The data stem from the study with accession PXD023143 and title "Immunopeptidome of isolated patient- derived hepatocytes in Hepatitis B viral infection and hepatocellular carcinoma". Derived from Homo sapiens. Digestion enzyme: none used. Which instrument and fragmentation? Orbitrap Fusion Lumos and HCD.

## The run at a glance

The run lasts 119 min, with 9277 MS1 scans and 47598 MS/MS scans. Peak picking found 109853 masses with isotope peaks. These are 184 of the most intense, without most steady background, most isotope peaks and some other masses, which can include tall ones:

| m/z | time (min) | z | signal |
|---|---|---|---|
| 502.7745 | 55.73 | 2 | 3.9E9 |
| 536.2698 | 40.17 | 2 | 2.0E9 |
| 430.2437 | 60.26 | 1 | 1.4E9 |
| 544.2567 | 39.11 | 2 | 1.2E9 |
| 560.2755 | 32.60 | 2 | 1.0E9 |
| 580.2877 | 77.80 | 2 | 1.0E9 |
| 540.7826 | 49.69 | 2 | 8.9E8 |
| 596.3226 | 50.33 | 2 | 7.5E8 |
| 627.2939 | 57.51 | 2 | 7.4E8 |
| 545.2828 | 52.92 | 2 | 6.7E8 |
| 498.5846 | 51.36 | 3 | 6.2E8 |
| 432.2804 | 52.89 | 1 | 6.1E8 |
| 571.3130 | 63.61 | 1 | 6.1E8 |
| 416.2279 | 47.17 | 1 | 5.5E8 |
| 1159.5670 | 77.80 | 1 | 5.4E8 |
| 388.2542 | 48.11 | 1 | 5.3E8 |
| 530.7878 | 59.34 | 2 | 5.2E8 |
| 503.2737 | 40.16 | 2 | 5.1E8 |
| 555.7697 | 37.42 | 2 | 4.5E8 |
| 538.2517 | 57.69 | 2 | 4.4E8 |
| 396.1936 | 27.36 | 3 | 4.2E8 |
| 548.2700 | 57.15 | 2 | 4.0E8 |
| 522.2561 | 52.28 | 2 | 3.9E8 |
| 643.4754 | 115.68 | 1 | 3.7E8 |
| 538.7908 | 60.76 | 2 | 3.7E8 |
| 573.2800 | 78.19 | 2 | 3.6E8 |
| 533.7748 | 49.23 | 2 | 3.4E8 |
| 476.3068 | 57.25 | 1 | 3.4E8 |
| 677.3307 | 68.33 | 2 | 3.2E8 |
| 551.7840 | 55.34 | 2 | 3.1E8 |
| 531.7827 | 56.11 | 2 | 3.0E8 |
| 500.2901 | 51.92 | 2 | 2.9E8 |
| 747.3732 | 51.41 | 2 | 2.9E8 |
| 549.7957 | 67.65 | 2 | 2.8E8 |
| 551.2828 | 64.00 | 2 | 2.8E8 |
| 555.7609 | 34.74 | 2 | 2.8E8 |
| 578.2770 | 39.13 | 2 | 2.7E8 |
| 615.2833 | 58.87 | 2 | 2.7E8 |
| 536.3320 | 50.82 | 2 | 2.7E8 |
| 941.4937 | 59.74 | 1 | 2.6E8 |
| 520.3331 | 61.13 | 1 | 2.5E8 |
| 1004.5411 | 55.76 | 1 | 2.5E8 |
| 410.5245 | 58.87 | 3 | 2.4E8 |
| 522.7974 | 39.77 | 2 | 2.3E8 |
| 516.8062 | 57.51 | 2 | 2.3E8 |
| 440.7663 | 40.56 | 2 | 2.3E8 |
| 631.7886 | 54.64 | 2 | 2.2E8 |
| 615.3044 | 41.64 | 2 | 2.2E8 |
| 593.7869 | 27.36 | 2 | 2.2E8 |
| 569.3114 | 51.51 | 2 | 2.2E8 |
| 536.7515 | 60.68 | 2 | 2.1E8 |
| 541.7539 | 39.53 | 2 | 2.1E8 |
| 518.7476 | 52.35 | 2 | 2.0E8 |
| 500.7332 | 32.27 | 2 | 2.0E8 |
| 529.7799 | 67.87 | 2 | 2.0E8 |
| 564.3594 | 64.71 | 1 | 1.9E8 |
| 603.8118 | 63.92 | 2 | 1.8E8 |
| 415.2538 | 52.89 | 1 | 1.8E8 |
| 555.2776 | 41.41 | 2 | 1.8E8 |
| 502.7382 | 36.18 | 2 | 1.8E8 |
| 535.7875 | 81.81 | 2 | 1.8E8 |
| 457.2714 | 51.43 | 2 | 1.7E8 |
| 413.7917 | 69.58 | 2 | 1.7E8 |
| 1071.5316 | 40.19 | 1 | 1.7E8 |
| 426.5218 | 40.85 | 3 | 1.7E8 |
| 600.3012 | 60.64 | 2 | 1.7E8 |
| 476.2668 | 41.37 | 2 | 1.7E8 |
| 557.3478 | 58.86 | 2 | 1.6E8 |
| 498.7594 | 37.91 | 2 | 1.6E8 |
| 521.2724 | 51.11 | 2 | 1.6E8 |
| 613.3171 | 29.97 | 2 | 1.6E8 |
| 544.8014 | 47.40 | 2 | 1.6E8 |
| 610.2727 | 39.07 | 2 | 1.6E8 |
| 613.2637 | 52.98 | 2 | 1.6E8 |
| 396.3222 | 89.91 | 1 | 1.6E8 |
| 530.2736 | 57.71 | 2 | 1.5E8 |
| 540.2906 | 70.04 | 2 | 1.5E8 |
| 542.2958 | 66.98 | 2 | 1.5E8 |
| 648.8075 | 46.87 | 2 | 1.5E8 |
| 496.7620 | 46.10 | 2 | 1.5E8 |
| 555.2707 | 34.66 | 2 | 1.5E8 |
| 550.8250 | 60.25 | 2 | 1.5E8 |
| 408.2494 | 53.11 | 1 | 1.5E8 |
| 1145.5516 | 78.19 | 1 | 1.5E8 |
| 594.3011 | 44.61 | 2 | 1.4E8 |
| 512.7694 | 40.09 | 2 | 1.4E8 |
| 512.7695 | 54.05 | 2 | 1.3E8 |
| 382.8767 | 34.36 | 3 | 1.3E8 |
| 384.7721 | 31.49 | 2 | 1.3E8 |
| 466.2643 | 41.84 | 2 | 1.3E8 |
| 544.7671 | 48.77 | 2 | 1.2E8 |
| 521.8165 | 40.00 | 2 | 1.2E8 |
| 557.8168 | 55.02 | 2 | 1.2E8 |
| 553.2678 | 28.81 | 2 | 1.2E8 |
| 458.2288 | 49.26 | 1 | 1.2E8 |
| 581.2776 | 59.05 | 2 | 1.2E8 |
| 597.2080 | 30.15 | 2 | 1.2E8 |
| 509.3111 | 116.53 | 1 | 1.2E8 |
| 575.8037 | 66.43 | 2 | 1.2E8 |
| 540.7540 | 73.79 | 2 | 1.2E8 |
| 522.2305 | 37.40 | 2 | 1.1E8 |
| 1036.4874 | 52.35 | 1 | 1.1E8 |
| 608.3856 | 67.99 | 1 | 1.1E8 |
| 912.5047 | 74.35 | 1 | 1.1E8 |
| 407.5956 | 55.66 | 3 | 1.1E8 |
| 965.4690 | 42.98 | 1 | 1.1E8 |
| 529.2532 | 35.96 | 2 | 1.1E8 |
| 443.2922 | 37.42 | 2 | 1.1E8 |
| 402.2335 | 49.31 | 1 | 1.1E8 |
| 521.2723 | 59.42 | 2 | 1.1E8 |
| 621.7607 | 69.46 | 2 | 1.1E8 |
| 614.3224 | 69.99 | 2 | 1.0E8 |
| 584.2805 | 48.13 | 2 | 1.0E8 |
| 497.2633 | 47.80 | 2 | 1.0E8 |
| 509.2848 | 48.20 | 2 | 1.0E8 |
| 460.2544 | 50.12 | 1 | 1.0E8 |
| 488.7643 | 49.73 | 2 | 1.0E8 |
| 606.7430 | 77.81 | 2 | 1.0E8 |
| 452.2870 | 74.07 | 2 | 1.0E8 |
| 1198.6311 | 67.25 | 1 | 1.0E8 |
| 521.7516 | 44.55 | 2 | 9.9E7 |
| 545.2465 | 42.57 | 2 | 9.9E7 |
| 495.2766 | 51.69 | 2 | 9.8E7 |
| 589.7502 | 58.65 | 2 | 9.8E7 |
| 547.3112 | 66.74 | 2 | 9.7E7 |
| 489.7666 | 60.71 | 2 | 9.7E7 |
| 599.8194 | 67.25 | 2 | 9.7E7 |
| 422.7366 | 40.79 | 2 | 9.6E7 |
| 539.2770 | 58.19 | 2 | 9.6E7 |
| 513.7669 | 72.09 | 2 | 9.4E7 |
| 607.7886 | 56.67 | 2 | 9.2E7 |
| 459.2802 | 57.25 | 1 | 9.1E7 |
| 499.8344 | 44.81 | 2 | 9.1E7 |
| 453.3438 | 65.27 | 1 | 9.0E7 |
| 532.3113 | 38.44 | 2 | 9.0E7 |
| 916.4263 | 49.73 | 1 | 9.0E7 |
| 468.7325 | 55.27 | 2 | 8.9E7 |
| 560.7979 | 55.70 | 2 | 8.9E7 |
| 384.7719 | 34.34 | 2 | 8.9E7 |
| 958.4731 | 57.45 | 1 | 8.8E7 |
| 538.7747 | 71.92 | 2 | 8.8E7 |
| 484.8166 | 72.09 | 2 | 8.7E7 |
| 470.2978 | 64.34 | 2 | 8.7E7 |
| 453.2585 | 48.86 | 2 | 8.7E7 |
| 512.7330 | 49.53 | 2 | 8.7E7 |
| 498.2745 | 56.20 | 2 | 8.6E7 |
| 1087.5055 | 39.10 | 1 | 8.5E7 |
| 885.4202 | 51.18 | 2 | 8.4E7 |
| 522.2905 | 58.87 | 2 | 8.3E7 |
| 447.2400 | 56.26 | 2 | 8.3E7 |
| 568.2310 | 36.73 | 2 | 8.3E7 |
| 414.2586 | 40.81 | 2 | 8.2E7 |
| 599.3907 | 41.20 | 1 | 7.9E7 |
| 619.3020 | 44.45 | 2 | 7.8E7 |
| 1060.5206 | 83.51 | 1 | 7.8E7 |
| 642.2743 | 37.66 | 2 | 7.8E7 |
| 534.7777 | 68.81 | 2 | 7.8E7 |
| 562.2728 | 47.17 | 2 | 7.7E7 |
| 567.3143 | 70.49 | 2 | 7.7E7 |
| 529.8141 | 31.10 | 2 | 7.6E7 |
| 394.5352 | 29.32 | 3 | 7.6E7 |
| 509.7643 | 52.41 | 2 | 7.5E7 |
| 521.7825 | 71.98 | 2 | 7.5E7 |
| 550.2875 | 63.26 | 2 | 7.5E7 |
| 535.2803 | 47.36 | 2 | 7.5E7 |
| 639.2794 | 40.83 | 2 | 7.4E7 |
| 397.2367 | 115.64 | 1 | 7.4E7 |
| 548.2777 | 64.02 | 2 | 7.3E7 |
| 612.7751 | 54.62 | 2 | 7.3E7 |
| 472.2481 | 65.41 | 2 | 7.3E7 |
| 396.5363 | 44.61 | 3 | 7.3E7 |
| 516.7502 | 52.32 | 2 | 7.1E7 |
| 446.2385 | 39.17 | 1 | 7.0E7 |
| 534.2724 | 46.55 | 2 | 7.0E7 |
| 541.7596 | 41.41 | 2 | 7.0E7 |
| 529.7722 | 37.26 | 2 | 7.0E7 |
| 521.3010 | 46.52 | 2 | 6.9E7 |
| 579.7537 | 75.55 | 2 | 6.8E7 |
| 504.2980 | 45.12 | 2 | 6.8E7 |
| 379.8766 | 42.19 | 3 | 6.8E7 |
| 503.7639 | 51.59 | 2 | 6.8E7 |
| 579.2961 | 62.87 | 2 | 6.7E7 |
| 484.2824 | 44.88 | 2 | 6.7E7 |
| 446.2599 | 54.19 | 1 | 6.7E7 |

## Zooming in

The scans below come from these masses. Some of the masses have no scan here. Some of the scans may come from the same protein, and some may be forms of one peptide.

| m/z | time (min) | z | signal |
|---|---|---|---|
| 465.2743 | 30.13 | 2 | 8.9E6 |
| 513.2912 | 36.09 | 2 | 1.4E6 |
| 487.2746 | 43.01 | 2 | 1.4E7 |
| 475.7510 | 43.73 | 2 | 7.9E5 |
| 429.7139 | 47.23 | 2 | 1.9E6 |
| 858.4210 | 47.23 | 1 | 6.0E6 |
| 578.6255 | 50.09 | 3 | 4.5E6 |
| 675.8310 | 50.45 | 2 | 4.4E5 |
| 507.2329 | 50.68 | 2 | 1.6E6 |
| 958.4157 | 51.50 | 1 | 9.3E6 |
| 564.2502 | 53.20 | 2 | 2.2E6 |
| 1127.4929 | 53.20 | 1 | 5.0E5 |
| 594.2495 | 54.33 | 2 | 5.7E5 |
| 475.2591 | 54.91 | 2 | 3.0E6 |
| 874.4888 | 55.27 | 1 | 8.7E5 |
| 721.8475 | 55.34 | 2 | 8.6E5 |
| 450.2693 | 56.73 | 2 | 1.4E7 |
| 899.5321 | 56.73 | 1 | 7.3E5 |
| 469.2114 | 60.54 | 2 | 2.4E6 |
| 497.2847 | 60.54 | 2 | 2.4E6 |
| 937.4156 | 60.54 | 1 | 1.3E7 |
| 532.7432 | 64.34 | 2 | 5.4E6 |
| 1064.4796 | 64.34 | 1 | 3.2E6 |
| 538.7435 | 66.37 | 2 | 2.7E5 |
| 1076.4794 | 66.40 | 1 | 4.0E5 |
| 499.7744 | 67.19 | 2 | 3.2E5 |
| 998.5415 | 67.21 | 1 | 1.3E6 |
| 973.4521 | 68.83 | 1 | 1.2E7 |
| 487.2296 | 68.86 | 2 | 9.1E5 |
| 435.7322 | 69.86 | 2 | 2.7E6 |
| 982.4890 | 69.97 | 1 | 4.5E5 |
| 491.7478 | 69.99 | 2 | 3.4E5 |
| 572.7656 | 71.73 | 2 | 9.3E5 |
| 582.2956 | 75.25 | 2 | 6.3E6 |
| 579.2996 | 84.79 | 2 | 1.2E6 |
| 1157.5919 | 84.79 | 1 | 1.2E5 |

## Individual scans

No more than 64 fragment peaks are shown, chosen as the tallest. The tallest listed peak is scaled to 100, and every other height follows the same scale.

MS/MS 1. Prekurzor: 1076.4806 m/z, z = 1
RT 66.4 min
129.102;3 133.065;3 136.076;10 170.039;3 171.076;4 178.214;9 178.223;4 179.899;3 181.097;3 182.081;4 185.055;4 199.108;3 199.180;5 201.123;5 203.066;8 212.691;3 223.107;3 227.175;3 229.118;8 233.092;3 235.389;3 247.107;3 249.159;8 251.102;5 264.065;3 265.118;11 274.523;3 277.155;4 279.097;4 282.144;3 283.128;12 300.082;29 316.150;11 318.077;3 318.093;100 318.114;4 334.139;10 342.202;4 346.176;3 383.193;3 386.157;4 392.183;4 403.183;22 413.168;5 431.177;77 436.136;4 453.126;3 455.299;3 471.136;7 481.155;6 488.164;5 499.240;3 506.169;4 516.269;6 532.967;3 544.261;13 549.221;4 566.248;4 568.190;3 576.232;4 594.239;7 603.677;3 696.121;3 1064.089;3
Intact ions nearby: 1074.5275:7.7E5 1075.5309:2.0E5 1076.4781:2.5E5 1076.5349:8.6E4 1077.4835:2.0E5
Assignments:
y1+ 182.081
y2+ 283.128
b2+ 203.066
b3+ 318.093
b4+ 431.177
b5+ 544.261
y2-H2O+ 265.118
b4-H2O+ 413.168
a4+ 403.183
a5+ 516.269
int(LI-CO) 199.180
int(DL-CO) 201.123
int(YS-CO) 223.107
int(LI) 227.175
int(DL) 229.118
int(YS-H2O) 233.092
int(IY-CO) 249.159
int(YS) 251.102
int(IY) 277.155
int(SDL) 316.150
int(DLI) 342.202
Imm-Y 136.076
Proposed peptides:
1) DSDLIYSTY | 99%

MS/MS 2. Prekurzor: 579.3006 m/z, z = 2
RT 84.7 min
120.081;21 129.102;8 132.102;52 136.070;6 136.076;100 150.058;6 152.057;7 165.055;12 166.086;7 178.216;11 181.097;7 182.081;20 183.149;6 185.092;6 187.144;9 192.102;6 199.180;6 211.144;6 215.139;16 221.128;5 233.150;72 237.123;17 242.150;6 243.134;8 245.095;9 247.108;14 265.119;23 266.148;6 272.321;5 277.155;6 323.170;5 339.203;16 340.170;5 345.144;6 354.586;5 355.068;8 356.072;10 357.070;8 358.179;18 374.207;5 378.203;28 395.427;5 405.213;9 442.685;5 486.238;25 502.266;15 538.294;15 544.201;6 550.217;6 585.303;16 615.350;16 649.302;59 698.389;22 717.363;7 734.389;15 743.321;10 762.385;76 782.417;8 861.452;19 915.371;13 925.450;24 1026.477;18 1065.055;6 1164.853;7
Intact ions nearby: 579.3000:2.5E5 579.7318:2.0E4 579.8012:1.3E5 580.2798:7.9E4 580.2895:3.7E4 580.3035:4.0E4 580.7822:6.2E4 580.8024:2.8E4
Assignments:
y1+ 132.102
y2+ 233.150
b2+ 245.095
b3+ 358.179
b4+ 486.238
b5+ 649.302
b6+ 762.385
b7+ 925.450
y2-H2O+ 215.139
y3-H2O+ 378.203
b2-CH4SO+ 181.097
b3-H2O+ 340.170
b5-CH4SO+ 585.303
b6-CH4SO+ 698.389
b7-CH4SO+ 861.452
a6+ 734.389
int(PL-CO) 183.149
int(PL) 211.144
int(YT-CO) 237.123
int(LQ) 242.150
int(YT-H2O) 247.108
int(YT) 265.119
int(YI) 277.155
int(PLQ) 339.203
int(LQY) 405.213
int(PLQY) 502.266
int(PLQYI) 615.350
Imm-Y 136.076
Proposed peptides:
1) M[Oxidation]PLQYIYTL | 99%

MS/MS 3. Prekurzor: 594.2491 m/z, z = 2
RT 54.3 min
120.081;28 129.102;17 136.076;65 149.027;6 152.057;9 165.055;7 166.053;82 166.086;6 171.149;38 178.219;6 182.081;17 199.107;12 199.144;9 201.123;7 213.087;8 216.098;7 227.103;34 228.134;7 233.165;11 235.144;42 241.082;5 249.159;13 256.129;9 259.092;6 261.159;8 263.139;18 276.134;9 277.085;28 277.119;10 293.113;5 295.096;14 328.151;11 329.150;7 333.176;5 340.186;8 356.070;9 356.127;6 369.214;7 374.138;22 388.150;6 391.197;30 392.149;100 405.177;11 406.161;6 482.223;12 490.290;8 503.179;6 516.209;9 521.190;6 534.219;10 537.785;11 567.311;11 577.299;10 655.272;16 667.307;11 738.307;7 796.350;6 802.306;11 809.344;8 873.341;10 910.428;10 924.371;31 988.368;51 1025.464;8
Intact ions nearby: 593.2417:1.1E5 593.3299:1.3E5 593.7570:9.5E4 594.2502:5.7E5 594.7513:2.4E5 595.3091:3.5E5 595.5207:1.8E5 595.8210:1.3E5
Assignments:
y1+ 166.053
y2+ 295.096
y3+ 392.149
y4+ 521.190
b2+ 263.139
b3+ 391.197
b5+ 667.307
b6+ 796.350
y2-H2O+ 277.085
y3-CH4SO+ 328.151
y3-H2O+ 374.138
y4-H2O+ 503.179
a2+ 235.144
int(EP-CO) 199.107
int(EP) 227.103
int(VQ) 228.134
int(EE-H2O) 241.082
int(EE) 259.092
int(QF) 276.134
int(FE) 277.119
int(FEE-H2O) 388.150
int(QFE) 405.177
int(FEE) 406.161
int(QFEE) 534.219
Imm-F 120.081
Imm-Y 136.076
Proposed peptides:
1) YVQFEEPEM[Oxidation] | 95%

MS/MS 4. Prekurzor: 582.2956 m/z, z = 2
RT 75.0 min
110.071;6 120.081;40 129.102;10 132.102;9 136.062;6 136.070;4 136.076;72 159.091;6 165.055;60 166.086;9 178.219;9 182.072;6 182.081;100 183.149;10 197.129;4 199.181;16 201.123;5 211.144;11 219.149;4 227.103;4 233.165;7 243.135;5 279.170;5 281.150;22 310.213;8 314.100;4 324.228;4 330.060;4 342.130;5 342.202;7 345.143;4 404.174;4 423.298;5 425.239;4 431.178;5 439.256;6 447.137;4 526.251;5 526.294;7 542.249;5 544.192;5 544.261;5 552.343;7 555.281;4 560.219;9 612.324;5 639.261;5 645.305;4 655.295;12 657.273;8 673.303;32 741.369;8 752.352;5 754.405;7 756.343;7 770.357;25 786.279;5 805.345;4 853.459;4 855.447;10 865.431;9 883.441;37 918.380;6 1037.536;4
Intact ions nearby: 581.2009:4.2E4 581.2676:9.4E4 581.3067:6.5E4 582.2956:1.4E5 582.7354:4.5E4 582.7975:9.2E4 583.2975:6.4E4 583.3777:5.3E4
Assignments:
y1+ 182.081
y2+ 281.150
b3+ 342.202
b5+ 544.261
b6+ 673.303
b7+ 770.357
b8+ 883.441
b5-H2O+ 526.251
b6-H2O+ 655.295
b7-H2O+ 752.352
b8-H2O+ 865.431
a2+ 199.181
a6+ 645.305
a8+ 855.447
int(PL-CO) 183.149
int(PL) 211.144
int(EP) 227.103
int(PLV) 310.213
int(DEP) 342.130
int(LDSD) 431.178
int(EPLV) 439.256
int(DSDE) 447.137
Imm-Y 136.076
Proposed peptides:
1) LLDSDEPLVY | 99%

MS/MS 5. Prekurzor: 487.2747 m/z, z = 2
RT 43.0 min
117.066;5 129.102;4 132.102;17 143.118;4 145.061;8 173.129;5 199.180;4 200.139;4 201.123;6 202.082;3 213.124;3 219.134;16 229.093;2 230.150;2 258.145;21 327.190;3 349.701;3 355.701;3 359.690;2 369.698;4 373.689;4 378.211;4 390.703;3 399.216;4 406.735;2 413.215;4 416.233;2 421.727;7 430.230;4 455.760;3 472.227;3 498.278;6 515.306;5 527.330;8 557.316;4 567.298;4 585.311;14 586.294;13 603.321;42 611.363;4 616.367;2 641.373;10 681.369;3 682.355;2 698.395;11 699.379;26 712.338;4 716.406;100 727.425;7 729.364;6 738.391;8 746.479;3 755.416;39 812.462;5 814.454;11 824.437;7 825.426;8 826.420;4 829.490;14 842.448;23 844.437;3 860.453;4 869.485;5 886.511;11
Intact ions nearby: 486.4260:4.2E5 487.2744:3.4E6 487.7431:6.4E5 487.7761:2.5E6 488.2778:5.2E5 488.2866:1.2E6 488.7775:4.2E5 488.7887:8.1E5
Assignments:
y1+ 132.102
y2+ 219.134
y5+ 603.321
y6+ 716.406
y7+ 829.490
y8+ 886.511
b2+ 145.061
b3+ 258.145
b5+ 527.330
b6+ 641.373
b7+ 755.416
b7++ 378.211
b8+ 842.448
b8++ 421.727
y2-H2O+ 201.123
y5-H2O+ 585.311
y5-NH3+ 586.294
y6-H2O+ 698.395
y6-NH3+ 699.379
y6-H2O++ 349.701
y7-NH3+ 812.462
y7-NH3++ 406.735
y8-NH3+ 869.485
b7-NH3+ 738.391
b7-NH3++ 369.698
b8-H2O+ 824.437
b8-NH3+ 825.426
b8-NH3++ 413.215
a2+ 117.066
a3+ 230.150
a7+ 727.425
a8+ 814.454
int(NS) 202.082
int(NN) 229.093
int(RNNS) 472.227
int(IRNN) 498.278
Proposed peptides:
1) SGIIRNNSL | 99%

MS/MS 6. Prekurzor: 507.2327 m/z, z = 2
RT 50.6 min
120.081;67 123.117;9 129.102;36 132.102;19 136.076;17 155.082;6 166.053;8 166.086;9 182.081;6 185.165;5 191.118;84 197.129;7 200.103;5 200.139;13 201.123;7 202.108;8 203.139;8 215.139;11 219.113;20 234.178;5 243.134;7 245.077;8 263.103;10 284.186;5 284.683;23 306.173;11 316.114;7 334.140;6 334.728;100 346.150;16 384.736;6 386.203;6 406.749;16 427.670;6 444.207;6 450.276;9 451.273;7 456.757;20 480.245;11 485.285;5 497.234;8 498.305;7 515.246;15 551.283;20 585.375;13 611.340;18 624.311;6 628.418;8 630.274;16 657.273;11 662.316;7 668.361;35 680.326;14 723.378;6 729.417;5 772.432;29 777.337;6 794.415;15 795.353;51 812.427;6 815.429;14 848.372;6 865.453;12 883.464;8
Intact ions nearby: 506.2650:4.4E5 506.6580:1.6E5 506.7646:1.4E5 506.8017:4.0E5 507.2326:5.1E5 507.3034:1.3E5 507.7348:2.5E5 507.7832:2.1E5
Assignments:
y1+ 166.086
y4+ 480.245
y5+ 551.283
y6+ 680.326
y7+ 795.353
b2+ 219.113
b3+ 334.140
b6+ 662.316
b8+ 848.372
y2-H2O+ 263.103
y7-H2O+ 777.337
a2+ 191.118
int(DEA) 316.114
int(AKAD) 386.203
int(DEAK) 444.207
Imm-F 120.081
Proposed peptides:
1) AFDEAKADF | 99%

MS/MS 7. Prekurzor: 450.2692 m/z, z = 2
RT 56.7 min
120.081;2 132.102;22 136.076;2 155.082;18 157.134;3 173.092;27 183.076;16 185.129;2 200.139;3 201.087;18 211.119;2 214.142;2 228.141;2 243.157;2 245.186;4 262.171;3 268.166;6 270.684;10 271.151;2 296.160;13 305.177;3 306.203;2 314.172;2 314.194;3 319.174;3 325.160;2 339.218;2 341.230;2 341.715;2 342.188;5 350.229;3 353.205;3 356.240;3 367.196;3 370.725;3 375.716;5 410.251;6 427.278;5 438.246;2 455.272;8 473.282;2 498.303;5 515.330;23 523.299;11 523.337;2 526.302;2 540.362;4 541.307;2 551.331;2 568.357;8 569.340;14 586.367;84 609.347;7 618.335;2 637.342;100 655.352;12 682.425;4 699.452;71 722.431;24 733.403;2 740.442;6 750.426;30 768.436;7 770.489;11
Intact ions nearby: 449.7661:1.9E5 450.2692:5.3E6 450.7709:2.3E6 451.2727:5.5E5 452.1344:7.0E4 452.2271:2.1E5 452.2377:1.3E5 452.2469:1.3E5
Assignments:
y1+ 132.102
y2+ 245.186
y4+ 515.330
y5+ 586.367
y6+ 699.452
y6++ 350.229
y7+ 770.489
b2+ 201.087
b3+ 314.172
b5+ 541.307
b6+ 655.352
b7+ 768.436
y4-NH3+ 498.303
y5-NH3+ 569.340
y6-NH3+ 682.425
y6-NH3++ 341.715
b2-H2O+ 183.076
b3-H2O+ 296.160
b4-H2O+ 367.196
b5-H2O+ 523.299
b6-H2O+ 637.342
b6-H2O++ 319.174
b7-H2O+ 750.426
b7-H2O++ 375.716
a2+ 173.092
a7+ 740.442
int(AL-CO) 157.134
int(AL) 185.129
int(RN-CO) 243.157
int(RN) 271.151
int(LAR) 341.230
int(ARN) 342.188
int(LARN) 455.272
Proposed peptides:
1) EALARNLL | 98%

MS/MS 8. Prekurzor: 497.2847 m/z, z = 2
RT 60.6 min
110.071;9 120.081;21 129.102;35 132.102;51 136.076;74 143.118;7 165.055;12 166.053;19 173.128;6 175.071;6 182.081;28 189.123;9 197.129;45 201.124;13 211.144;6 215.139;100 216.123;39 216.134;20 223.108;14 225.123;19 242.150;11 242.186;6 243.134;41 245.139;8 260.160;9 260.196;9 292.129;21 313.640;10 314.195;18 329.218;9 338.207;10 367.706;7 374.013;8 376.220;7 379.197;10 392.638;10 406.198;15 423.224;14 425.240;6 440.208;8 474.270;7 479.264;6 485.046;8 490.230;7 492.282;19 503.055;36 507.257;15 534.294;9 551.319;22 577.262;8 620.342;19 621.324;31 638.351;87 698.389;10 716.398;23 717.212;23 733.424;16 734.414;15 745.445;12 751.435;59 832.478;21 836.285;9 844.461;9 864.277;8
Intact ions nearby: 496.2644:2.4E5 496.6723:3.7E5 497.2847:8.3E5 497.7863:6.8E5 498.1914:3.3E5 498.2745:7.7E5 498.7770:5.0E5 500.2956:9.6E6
Assignments:
y1+ 132.102
y2+ 260.160
y3+ 423.224
y4+ 551.319
y5+ 638.351
y6+ 751.435
y6++ 376.220
b2+ 243.134
b6+ 734.414
b6++ 367.706
y2-H2O+ 242.150
y3-NH3+ 406.198
y4-NH3+ 534.294
y5-H2O+ 620.342
y5-NH3+ 621.324
y6-H2O+ 733.424
b2-H2O+ 225.123
b3-H2O+ 338.207
b4-H2O+ 425.240
b6-H2O+ 716.398
b7-H2O+ 844.461
a2+ 215.139
int(LS-CO) 173.128
int(LS) 201.124
int(SK) 216.134
int(YQ) 292.129
int(LSK) 329.218
int(SKY) 379.197
int(LSKY) 492.282
int(SKYQ) 507.257
Imm-Y 136.076
Proposed peptides:
1) ELLSKYQL | 95%

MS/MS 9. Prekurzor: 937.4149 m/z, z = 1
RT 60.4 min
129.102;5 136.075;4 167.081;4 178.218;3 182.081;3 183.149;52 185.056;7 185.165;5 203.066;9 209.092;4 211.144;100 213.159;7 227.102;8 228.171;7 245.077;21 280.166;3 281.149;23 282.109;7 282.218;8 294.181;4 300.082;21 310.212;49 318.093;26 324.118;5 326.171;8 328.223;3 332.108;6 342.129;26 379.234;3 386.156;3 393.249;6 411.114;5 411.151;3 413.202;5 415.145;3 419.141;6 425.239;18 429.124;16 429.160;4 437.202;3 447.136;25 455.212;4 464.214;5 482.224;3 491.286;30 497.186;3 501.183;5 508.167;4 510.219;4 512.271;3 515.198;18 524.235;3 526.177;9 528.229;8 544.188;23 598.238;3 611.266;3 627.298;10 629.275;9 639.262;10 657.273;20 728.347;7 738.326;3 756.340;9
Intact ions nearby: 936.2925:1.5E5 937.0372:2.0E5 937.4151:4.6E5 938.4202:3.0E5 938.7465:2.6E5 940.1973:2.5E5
Compared with scan 4, this peptide measures about 226.17 Da lighter. Shared peaks include that scan's y1+ and y2+. Shifted by that mass: scan 4's b5+ to 318.093 (b3+ here), b6+ to 447.136 (b4+ here), b7+ to 544.188 (b5+ here), b8+ to 657.273 (b6+ here).
Assignments:
y1+ 182.081
y2+ 281.149
y4+ 491.286
b2+ 203.066
b3+ 318.093
b4+ 447.136
b5+ 544.188
b6+ 657.273
b7+ 756.340
b4-H2O+ 429.124
b5-H2O+ 526.177
b6-H2O+ 639.262
b7-H2O+ 738.326
a4+ 419.141
a6+ 629.275
a7+ 728.347
int(PLV) 310.212
int(DEP-H2O) 324.118
int(SDE) 332.108
int(DEP) 342.129
int(SDEP) 429.160
int(DEPL) 455.212
Imm-Y 136.075
Proposed peptides:
1) DSDEPLVY | 99%

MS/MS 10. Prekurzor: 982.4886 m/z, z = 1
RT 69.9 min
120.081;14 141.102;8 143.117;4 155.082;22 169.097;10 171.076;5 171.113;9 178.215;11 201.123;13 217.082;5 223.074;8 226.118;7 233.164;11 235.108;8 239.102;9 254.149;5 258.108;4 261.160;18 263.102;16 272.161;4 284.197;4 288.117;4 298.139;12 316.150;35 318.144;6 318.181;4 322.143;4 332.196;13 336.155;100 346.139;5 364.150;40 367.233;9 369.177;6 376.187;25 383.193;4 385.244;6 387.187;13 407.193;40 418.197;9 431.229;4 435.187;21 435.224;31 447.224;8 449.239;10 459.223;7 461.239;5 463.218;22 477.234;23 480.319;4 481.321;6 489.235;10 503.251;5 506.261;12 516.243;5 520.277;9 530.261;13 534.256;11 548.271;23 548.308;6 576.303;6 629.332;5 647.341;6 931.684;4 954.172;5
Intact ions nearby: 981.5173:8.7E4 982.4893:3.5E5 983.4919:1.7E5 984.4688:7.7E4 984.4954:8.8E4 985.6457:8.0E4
Assignments:
y2+ 239.102
y3+ 336.155
y4+ 407.193
y5+ 520.277
b2+ 201.123
b3+ 316.150
b4+ 463.218
b5+ 576.303
b6+ 647.341
y3-H2O+ 318.144
b6-H2O+ 629.332
a4+ 435.224
a5+ 548.308
int(APG) 226.118
int(FIA) 332.196
int(TDF-H2O) 346.139
int(TDF) 364.150
int(DFI) 376.187
int(DFIA) 447.224
int(TDFI) 477.234
Imm-F 120.081
Proposed peptides:
1) VTDFIAPGY | 99%

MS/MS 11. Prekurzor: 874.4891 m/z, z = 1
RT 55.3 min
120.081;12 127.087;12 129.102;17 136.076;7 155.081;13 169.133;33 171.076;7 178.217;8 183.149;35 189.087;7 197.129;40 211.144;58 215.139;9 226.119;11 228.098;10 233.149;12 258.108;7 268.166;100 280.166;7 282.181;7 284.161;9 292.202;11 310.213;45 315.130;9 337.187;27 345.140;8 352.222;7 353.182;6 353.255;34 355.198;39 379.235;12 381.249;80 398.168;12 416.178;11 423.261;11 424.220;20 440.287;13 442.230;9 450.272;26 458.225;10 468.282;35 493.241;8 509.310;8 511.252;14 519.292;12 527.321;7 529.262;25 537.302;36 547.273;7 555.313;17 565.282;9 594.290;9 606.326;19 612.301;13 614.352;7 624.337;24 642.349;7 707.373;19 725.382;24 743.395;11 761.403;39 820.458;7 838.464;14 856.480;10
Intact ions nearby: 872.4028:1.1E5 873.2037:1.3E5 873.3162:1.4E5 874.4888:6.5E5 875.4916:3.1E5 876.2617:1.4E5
Assignments:
y2+ 233.149
y6+ 565.282
y8+ 761.403
b2+ 211.144
b3+ 310.213
b4+ 381.249
b5+ 468.282
b6+ 555.313
b7+ 642.349
b8+ 743.395
y2-H2O+ 215.139
y6-H2O+ 547.273
b5-H2O+ 450.272
b6-H2O+ 537.302
b7-H2O+ 624.337
b8-H2O+ 725.382
a2+ 183.149
a4+ 353.255
a5+ 440.287
a6+ 527.321
a7+ 614.352
p-H2O+ 856.480
int(PVA) 268.166
int(PVAS) 355.198
int(PVASS) 442.230
int(PVASSS) 529.262
Proposed peptides:
1) LPVASSSTL | 99%

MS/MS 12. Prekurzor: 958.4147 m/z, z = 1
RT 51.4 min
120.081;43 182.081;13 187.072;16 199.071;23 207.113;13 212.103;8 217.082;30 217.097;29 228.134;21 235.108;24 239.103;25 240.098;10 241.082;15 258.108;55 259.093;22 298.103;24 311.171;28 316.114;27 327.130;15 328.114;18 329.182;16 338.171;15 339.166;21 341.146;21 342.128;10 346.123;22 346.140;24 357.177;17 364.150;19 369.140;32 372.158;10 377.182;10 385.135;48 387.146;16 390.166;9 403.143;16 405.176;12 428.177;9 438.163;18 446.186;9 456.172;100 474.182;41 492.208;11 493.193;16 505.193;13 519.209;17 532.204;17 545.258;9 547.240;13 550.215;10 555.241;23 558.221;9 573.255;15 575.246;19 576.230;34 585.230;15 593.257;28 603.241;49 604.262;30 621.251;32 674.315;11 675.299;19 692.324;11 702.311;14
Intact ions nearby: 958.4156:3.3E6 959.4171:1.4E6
Assignments:
y1+ 182.081
y2+ 239.103
y3+ 338.171
b2+ 235.108
b3+ 364.150
b4+ 493.193
b5+ 550.215
b6+ 621.251
b5-H2O+ 532.204
b6-H2O+ 603.241
b7-H2O+ 702.311
a2+ 207.113
a6+ 593.257
int(GAV) 228.134
int(EGA-H2O) 240.098
int(EGA) 258.108
int(EEG-H2O) 298.103
int(EEG) 316.114
int(SEE-H2O) 328.114
int(SEE) 346.123
int(EGAV) 357.177
int(SEEG) 403.143
Imm-F 120.081
Proposed peptides:
1) FSEEGAVGY | 99%

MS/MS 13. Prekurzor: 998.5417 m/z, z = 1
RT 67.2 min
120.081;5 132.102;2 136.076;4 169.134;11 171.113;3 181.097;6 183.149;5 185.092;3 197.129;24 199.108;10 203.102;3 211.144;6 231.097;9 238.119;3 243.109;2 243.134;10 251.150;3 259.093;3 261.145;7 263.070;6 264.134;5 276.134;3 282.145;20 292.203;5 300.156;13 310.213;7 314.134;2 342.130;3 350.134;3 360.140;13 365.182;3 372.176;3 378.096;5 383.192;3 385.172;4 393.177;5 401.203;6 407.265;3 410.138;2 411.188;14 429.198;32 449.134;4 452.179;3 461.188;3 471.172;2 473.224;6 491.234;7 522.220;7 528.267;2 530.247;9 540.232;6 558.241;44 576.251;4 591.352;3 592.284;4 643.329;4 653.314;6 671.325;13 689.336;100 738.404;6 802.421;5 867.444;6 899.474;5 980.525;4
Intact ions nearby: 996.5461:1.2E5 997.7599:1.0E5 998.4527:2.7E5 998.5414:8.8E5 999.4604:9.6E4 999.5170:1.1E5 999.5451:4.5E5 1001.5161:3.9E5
Assignments:
y1+ 132.102
y2+ 261.145
y4+ 491.234
y5+ 592.284
y6+ 689.336
y7+ 802.421
y8+ 899.474
b2+ 197.129
b3+ 310.213
b4+ 407.265
b7+ 738.404
b8+ 867.444
y2-H2O+ 243.134
y3-H2O+ 372.176
y4-H2O+ 473.224
y6-H2O+ 671.325
b6-H2O+ 591.352
a2+ 169.134
p-H2O+ 980.525
int(PTT-H2O) 282.145
int(PTT) 300.156
int(TEE-H2O) 342.130
int(TEE) 360.140
int(PTTE) 429.198
int(TTEE) 461.188
int(PTTEE) 558.241
Proposed peptides:
1) VPIPTTEEL | 99%

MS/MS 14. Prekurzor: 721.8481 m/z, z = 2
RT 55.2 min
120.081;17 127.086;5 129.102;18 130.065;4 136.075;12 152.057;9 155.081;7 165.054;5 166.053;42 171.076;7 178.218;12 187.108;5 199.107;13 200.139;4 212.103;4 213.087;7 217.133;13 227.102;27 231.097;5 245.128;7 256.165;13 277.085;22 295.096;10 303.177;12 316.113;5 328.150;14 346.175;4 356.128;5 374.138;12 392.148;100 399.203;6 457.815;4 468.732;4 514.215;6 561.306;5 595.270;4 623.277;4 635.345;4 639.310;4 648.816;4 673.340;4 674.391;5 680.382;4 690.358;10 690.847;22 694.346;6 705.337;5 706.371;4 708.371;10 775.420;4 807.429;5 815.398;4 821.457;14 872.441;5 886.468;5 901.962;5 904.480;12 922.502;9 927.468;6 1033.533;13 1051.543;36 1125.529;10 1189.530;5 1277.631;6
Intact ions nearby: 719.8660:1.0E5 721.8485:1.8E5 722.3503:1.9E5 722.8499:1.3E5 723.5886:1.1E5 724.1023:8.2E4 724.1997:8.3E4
Assignments:
y1+ 166.053
y2+ 295.096
y3+ 392.148
b2+ 245.128
b3+ 346.175
b6+ 708.371
b7+ 821.457
b8+ 922.502
b9+ 1051.543
b11+ 1277.631
y2-CH4SO+ 231.097
y2-H2O+ 277.085
y3-CH4SO+ 328.150
y3-H2O+ 374.138
y11-H2O++ 639.310
b4-H2O+ 399.203
b6-H2O+ 690.358
b9-H2O+ 1033.533
a2+ 217.133
int(PT) 199.107
int(AK) 200.139
int(EP) 227.102
int(PTAKY) 561.306
int(PTAKYI) 674.391
Imm-F 120.081
Imm-Y 136.075
Proposed peptides:
1) FPTAKYITEPEM[Oxidation] | 99%

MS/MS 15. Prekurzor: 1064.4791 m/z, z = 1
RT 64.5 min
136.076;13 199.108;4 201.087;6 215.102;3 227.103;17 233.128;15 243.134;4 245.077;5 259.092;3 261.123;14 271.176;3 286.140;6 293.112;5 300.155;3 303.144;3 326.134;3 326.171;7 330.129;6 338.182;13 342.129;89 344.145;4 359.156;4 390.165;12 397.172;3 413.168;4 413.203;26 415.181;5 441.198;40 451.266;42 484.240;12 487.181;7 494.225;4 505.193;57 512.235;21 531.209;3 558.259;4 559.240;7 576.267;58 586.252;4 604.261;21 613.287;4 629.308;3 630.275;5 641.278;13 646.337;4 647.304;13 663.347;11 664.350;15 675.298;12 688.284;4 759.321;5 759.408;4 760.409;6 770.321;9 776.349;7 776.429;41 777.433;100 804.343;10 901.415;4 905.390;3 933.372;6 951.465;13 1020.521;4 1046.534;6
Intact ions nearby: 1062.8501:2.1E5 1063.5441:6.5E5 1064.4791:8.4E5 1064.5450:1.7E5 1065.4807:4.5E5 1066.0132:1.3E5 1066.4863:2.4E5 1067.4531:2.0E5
Assignments:
y8+ 901.415
b2+ 261.123
b3+ 390.165
b4+ 505.193
b5+ 604.261
b6+ 675.298
b7+ 804.343
y2-H2O+ 243.134
b4-H2O+ 487.181
b5-H2O+ 586.252
a2+ 233.128
a5+ 576.267
a6+ 647.304
a7+ 776.349
int(DVA) 286.140
int(VAE) 300.155
int(EDV-H2O) 326.134
int(AEE) 330.129
int(PED) 342.129
int(EDV) 344.145
int(EDVA) 415.181
int(PEDV) 441.198
int(PEDVA) 512.235
int(PEDVAE) 641.278
Imm-Y 136.076
Proposed peptides:
1) YPEDVAEEL | 99%

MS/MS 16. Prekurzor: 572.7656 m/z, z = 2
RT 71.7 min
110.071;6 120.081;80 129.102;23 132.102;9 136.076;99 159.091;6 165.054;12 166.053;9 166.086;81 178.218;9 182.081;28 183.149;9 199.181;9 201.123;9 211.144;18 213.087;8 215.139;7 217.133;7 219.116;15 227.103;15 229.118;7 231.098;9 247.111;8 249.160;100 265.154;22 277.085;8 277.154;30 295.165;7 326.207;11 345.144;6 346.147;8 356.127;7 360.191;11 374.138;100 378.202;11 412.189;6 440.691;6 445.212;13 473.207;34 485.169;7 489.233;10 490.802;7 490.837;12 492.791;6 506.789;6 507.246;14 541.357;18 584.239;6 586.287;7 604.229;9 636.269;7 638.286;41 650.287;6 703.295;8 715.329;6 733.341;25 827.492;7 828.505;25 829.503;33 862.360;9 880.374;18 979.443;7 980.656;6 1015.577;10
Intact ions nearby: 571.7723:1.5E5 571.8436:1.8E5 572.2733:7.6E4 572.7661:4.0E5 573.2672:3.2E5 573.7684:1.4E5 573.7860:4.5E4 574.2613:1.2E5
Assignments:
y1+ 166.086
y2+ 265.154
y3+ 412.189
y5+ 638.286
b2+ 277.154
b3+ 378.202
b4+ 507.246
b6+ 733.341
b7+ 880.374
b8+ 979.443
b3-H2O+ 360.191
b4-H2O+ 489.233
b5-H2O+ 586.287
b6-H2O+ 715.329
b7-H2O+ 862.360
a2+ 249.160
int(TE-H2O) 213.087
int(IT) 215.139
int(M[Oxidation]V-CO) 219.116
int(EP) 227.103
int(TE) 231.098
int(M[Oxidation]V) 247.111
int(EM[Oxidation]) 277.085
int(PEM[Oxidation]-H2O) 356.127
int(PEM[Oxidation]) 374.138
int(PEM[Oxidation]V) 473.207
Imm-F 120.081
Imm-Y 136.076
Proposed peptides:
1) YITEPEM[Oxidation]VF | 99%

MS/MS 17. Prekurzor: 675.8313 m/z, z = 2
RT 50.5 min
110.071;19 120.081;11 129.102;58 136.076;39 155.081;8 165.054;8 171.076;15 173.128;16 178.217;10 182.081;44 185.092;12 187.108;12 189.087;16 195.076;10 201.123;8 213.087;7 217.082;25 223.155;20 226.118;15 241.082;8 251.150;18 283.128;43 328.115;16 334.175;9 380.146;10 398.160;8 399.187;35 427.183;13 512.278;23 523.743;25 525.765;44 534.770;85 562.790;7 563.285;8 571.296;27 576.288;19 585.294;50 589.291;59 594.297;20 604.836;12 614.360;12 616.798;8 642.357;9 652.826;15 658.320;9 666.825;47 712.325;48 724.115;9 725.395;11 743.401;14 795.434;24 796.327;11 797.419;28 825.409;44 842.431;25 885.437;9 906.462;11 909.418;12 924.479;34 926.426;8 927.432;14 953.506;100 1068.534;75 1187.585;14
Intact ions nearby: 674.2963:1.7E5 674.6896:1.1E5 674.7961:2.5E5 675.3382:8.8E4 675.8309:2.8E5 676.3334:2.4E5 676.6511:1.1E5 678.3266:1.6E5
Assignments:
y1+ 182.081
y2+ 283.128
y3+ 398.160
y6+ 795.434
y7+ 924.479
y8++ 512.278
b2+ 213.087
b3+ 328.115
b4+ 427.183
b6+ 712.325
b7+ 825.409
b8+ 953.506
b9+ 1068.534
b9++ 534.770
b10++ 585.294
y3-H2O+ 380.146
y7-H2O+ 906.462
b2-H2O+ 195.076
b9-H2O++ 525.765
b10-H2O++ 576.288
a2+ 185.092
a4+ 399.187
a7+ 797.419
p-H2O++ 666.825
int(TD-CO) 189.087
int(TD) 217.082
Imm-Y 136.076
Proposed peptides:
1) [Gln->pyro-Glu]-QTDVERIKDTY | 99%

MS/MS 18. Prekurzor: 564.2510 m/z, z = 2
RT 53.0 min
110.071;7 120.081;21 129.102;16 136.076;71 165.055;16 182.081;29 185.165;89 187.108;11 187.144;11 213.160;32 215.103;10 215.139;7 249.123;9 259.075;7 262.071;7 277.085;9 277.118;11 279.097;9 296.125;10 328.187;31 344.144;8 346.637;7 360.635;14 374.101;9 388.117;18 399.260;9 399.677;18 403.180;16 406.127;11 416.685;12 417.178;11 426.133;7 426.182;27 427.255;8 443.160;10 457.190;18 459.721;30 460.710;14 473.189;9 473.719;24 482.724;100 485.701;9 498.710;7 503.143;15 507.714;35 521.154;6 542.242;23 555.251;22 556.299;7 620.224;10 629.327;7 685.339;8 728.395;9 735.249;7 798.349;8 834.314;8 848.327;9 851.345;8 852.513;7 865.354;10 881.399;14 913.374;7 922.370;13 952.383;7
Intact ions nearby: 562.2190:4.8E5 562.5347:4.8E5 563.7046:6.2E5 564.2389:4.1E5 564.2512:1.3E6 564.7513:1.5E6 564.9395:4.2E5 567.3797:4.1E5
Assignments:
y1+ 182.081
y2+ 296.125
y3+ 443.160
b2+ 213.160
b3+ 328.187
b4+ 427.255
b5+ 556.299
b6+ 685.339
y2-NH3+ 279.097
y3-NH3+ 426.133
y7-CH4SO+ 851.345
a2+ 185.165
a4+ 399.260
int(DVE) 344.144
int(EEM[Oxidation]-H2O) 388.117
int(EEM[Oxidation]) 406.127
int(DVEE) 473.189
Imm-Y 136.076
Proposed peptides:
1) LVDVEEM[Oxidation]NY | 99%

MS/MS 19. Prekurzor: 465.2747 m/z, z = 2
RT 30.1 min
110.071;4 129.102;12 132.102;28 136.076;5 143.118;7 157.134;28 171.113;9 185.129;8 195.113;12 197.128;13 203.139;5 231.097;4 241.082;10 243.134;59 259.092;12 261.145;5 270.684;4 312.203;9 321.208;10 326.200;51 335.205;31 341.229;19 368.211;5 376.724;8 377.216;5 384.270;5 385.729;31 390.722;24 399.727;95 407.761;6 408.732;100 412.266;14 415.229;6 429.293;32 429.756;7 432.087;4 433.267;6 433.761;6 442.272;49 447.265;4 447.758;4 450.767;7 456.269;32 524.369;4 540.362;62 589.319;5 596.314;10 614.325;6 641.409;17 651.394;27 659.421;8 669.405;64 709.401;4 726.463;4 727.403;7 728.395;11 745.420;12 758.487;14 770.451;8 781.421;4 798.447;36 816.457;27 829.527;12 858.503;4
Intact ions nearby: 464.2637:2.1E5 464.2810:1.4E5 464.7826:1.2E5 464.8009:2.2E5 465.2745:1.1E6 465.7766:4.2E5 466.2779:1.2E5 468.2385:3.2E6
Assignments:
y1+ 132.102
y2+ 261.145
y5+ 589.319
y6+ 745.420
y7+ 858.503
y7++ 429.756
b2+ 185.129
b3+ 341.229
b4+ 412.266
b5+ 540.362
b5++ 270.684
b6+ 669.405
b6++ 335.205
b7+ 798.447
b7++ 399.727
y2-H2O+ 243.134
y6-H2O+ 727.403
y6-NH3+ 728.395
b6-H2O+ 651.394
b6-H2O++ 326.200
b7-NH3+ 781.421
b7-H2O++ 390.722
a2+ 157.134
a4+ 384.270
a6+ 641.409
a7+ 770.451
p-H2O++ 456.269
int(EE-CO) 231.097
int(EE-H2O) 241.082
int(EE) 259.092
Proposed peptides:
1) ALRAKEEL | 99%

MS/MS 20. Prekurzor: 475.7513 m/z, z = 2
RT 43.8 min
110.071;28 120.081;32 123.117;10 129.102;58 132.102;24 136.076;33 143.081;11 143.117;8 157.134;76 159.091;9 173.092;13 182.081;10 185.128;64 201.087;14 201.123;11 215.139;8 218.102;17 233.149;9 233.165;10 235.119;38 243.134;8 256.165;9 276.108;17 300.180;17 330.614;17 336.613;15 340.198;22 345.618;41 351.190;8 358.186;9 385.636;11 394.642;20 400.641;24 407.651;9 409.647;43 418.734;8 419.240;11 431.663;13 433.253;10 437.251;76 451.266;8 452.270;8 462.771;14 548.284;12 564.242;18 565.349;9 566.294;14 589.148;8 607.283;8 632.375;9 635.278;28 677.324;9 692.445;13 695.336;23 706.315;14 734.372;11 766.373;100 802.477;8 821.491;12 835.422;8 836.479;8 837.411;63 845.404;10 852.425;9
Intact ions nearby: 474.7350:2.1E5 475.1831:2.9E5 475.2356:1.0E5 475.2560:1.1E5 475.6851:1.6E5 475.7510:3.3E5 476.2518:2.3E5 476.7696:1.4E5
Assignments:
y1+ 132.102
y3+ 340.198
y4+ 437.251
y5+ 566.294
y6+ 695.336
y7+ 766.373
y8+ 837.411
b2+ 185.128
b3+ 256.165
y4-H2O+ 419.240
y5-H2O+ 548.284
y6-H2O+ 677.324
a2+ 157.134
int(AA) 143.081
int(AE-CO) 173.092
int(AE) 201.087
int(PH) 235.119
Imm-H 110.071
Proposed peptides:
1) LAAEEPHAL | 99%

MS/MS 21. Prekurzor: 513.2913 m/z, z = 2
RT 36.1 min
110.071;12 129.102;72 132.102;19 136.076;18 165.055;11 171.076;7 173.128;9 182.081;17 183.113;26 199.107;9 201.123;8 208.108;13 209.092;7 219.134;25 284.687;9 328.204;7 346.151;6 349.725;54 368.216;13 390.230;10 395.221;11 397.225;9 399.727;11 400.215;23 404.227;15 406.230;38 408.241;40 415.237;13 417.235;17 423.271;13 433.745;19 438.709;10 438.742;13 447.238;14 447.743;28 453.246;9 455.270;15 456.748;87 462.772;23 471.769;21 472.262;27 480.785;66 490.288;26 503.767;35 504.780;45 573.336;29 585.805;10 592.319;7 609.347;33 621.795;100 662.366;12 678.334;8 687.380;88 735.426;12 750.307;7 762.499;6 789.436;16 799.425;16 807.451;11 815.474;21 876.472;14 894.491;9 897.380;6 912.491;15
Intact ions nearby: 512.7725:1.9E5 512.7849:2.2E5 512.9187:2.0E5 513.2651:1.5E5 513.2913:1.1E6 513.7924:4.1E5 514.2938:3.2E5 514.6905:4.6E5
Assignments:
y1+ 132.102
y2+ 219.134
y4+ 417.235
y5+ 573.336
y6+ 687.380
y7+ 815.474
y7++ 408.241
b4+ 453.246
b5+ 609.347
b7+ 807.451
b7++ 404.227
b8++ 447.743
y2-H2O+ 201.123
y7-NH3++ 399.727
b5-NH3+ 592.319
b7-H2O+ 789.436
b7-H2O++ 395.221
b8-H2O+ 876.472
b8-H2O++ 438.742
a2+ 183.113
p-NH3++ 504.780
Proposed peptides:
1) [Gln->pyro-Glu]-QVKNRPTSI | 99%

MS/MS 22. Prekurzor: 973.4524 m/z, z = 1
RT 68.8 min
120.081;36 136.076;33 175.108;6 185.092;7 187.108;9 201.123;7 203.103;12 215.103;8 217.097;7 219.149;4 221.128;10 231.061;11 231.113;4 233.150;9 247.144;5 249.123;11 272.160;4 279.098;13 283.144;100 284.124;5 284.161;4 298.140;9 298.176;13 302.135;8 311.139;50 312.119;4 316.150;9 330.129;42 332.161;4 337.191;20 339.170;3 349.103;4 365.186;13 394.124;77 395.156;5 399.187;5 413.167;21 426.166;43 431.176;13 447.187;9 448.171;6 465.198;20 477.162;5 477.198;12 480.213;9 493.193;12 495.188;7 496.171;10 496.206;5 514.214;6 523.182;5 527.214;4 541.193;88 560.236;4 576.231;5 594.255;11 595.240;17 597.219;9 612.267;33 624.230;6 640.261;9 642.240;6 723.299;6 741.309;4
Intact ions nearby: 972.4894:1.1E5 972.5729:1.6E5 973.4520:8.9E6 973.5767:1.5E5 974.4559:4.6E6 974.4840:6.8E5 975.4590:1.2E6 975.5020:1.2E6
Assignments:
y2+ 233.150
b2+ 311.139
b3+ 426.166
b4+ 541.193
b5+ 640.261
b6+ 741.309
b4-H2O+ 523.182
b6-H2O+ 723.299
a2+ 283.144
a5+ 612.267
int(TT-CO) 175.108
int(TT-H2O) 185.092
int(DV-CO) 187.108
int(VT) 201.123
int(TT) 203.103
int(DV) 215.103
int(DD) 231.061
int(YD) 279.098
int(DVT-H2O) 298.140
int(DVT) 316.150
int(DDV) 330.129
int(YDD) 394.124
int(DDVT) 431.176
int(YDDV) 493.193
Imm-F 120.081
Imm-Y 136.076
Proposed peptides:
1) FYDDVTTL | 99%

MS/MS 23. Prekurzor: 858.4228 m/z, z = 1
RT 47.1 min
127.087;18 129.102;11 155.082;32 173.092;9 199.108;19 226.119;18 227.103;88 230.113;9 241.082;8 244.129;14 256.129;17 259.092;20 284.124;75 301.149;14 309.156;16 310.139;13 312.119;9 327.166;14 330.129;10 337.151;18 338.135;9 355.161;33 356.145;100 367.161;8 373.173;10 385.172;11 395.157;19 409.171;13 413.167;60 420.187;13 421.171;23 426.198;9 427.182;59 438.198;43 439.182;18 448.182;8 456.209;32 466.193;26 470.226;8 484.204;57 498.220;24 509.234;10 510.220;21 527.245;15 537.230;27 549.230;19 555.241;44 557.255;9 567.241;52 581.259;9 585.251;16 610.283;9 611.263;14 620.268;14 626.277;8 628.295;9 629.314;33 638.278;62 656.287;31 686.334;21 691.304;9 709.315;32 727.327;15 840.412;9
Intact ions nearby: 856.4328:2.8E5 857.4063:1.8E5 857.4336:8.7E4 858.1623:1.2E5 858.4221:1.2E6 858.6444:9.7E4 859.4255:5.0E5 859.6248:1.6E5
Assignments:
y6+ 629.314
y7+ 686.334
b2+ 173.092
b3+ 230.113
b4+ 327.166
b5+ 456.209
b6+ 585.251
b7+ 656.287
b8+ 727.327
b4-H2O+ 309.156
b5-H2O+ 438.198
b6-H2O+ 567.241
b7-H2O+ 638.278
b8-H2O+ 709.315
a6+ 557.255
a7+ 628.295
p-H2O+ 840.412
int(AGP) 226.119
int(GPE) 284.124
int(EEA-H2O) 312.119
int(EEA) 330.129
int(PEE-H2O) 338.135
int(AGPE) 355.161
int(PEE) 356.145
int(GPEE) 413.167
int(PEEA) 427.182
int(PEEAA) 498.220
Proposed peptides:
1) TAGPEEAAL | 99%

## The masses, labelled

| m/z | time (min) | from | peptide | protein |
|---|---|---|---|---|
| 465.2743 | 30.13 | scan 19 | ALRAKEEL | EZR |
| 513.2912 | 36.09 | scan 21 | [Gln->pyro-Glu]-QVKNRPTSI | PEBP1 |
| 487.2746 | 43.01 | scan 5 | SGIIRNNSL | ACSL1 |
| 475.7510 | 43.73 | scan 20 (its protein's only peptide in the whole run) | LAAEEPHAL | SFI1 (rests on one peptide) |
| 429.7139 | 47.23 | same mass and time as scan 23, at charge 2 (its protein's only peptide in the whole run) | TAGPEEAAL | TMX4 (rests on one peptide) |
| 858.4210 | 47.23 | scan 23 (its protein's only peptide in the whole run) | TAGPEEAAL | TMX4 (rests on one peptide) |
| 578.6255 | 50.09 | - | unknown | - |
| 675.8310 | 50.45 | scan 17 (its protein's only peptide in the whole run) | [Gln->pyro-Glu]-QTDVERIKDTY | LAMA3 (rests on one peptide) |
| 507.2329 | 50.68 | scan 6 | AFDEAKADF | SERPINB8 |
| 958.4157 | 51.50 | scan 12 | FSEEGAVGY | NFE2L1 |
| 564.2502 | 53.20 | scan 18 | LVDVEEM[Oxidation]NY | ACSL1 |
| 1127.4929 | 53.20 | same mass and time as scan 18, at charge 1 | LVDVEEM[Oxidation]NY | ACSL1 |
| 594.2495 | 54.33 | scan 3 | YVQFEEPEM[Oxidation] | GRSF1 |
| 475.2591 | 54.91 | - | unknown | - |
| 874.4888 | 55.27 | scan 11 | LPVASSSTL | NFE2L1 |
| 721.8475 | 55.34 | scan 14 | FPTAKYITEPEM[Oxidation] | GRSF1 |
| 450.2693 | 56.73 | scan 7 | EALARNLL | NFE2L1 |
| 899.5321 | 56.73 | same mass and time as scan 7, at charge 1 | EALARNLL | NFE2L1 |
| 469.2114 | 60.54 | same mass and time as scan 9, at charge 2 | DSDEPLVY | ACSL1 |
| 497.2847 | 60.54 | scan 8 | ELLSKYQL | NFE2L1 (or a close relative) |
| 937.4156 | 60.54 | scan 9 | DSDEPLVY | ACSL1 |
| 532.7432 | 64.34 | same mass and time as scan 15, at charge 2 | YPEDVAEEL | EZR |
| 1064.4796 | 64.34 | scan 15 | YPEDVAEEL | EZR |
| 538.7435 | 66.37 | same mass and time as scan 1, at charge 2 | DSDLIYSTY | BRD7 |
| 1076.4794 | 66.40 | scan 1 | DSDLIYSTY | BRD7 |
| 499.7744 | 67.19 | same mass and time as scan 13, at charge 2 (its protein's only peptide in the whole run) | VPIPTTEEL | RP2 (rests on one peptide) |
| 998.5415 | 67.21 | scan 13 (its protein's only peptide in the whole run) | VPIPTTEEL | RP2 (rests on one peptide) |
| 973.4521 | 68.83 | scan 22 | FYDDVTTL | ACSL1 |
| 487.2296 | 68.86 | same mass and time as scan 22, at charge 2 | FYDDVTTL | ACSL1 |
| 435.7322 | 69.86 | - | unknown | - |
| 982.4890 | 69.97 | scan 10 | VTDFIAPGY | BRD7 |
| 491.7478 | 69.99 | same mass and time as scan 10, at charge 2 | VTDFIAPGY | BRD7 |
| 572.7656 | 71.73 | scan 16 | YITEPEM[Oxidation]VF | GRSF1 |
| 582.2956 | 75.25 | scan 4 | LLDSDEPLVY | ACSL1 |
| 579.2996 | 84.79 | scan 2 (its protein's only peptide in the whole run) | M[Oxidation]PLQYIYTL | GMIP (rests on one peptide) |
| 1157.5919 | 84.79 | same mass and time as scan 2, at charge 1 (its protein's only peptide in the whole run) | M[Oxidation]PLQYIYTL | GMIP (rests on one peptide) |

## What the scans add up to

- Scans 1 and 10: 2 peptides of Bromodomain-containing protein 7 (BRD7, Q9NPI1). These scans cover residues 160-168 and 425-433 of its 651 residues.
- Scans 3, 14 and 16: 3 peptides of G-rich sequence factor 1 (GRSF1, Q12849). These scans cover residues 294-302 and 344-357 of its 480 residues.
- Scans 4, 5, 9, 18 and 22: 5 peptides of Long-chain-fatty-acid--CoA ligase 1 (ACSL1, P33121). These scans cover residues 75-92, 403-411 and 491-499 of its 698 residues.
- Scans 7, 8, 11 and 12: 4 peptides of Endoplasmic reticulum membrane sensor NFE2L1 (NFE2L1, Q14494). These scans cover residues 222-229, 385-393, 518-526 and 640-647 of its 772 residues. 1 of the peptides could also come from a close relative.
- Scans 15 and 19: 2 peptides of Ezrin (EZR, P15311). These scans cover residues 85-93 and 396-403 of its 586 residues.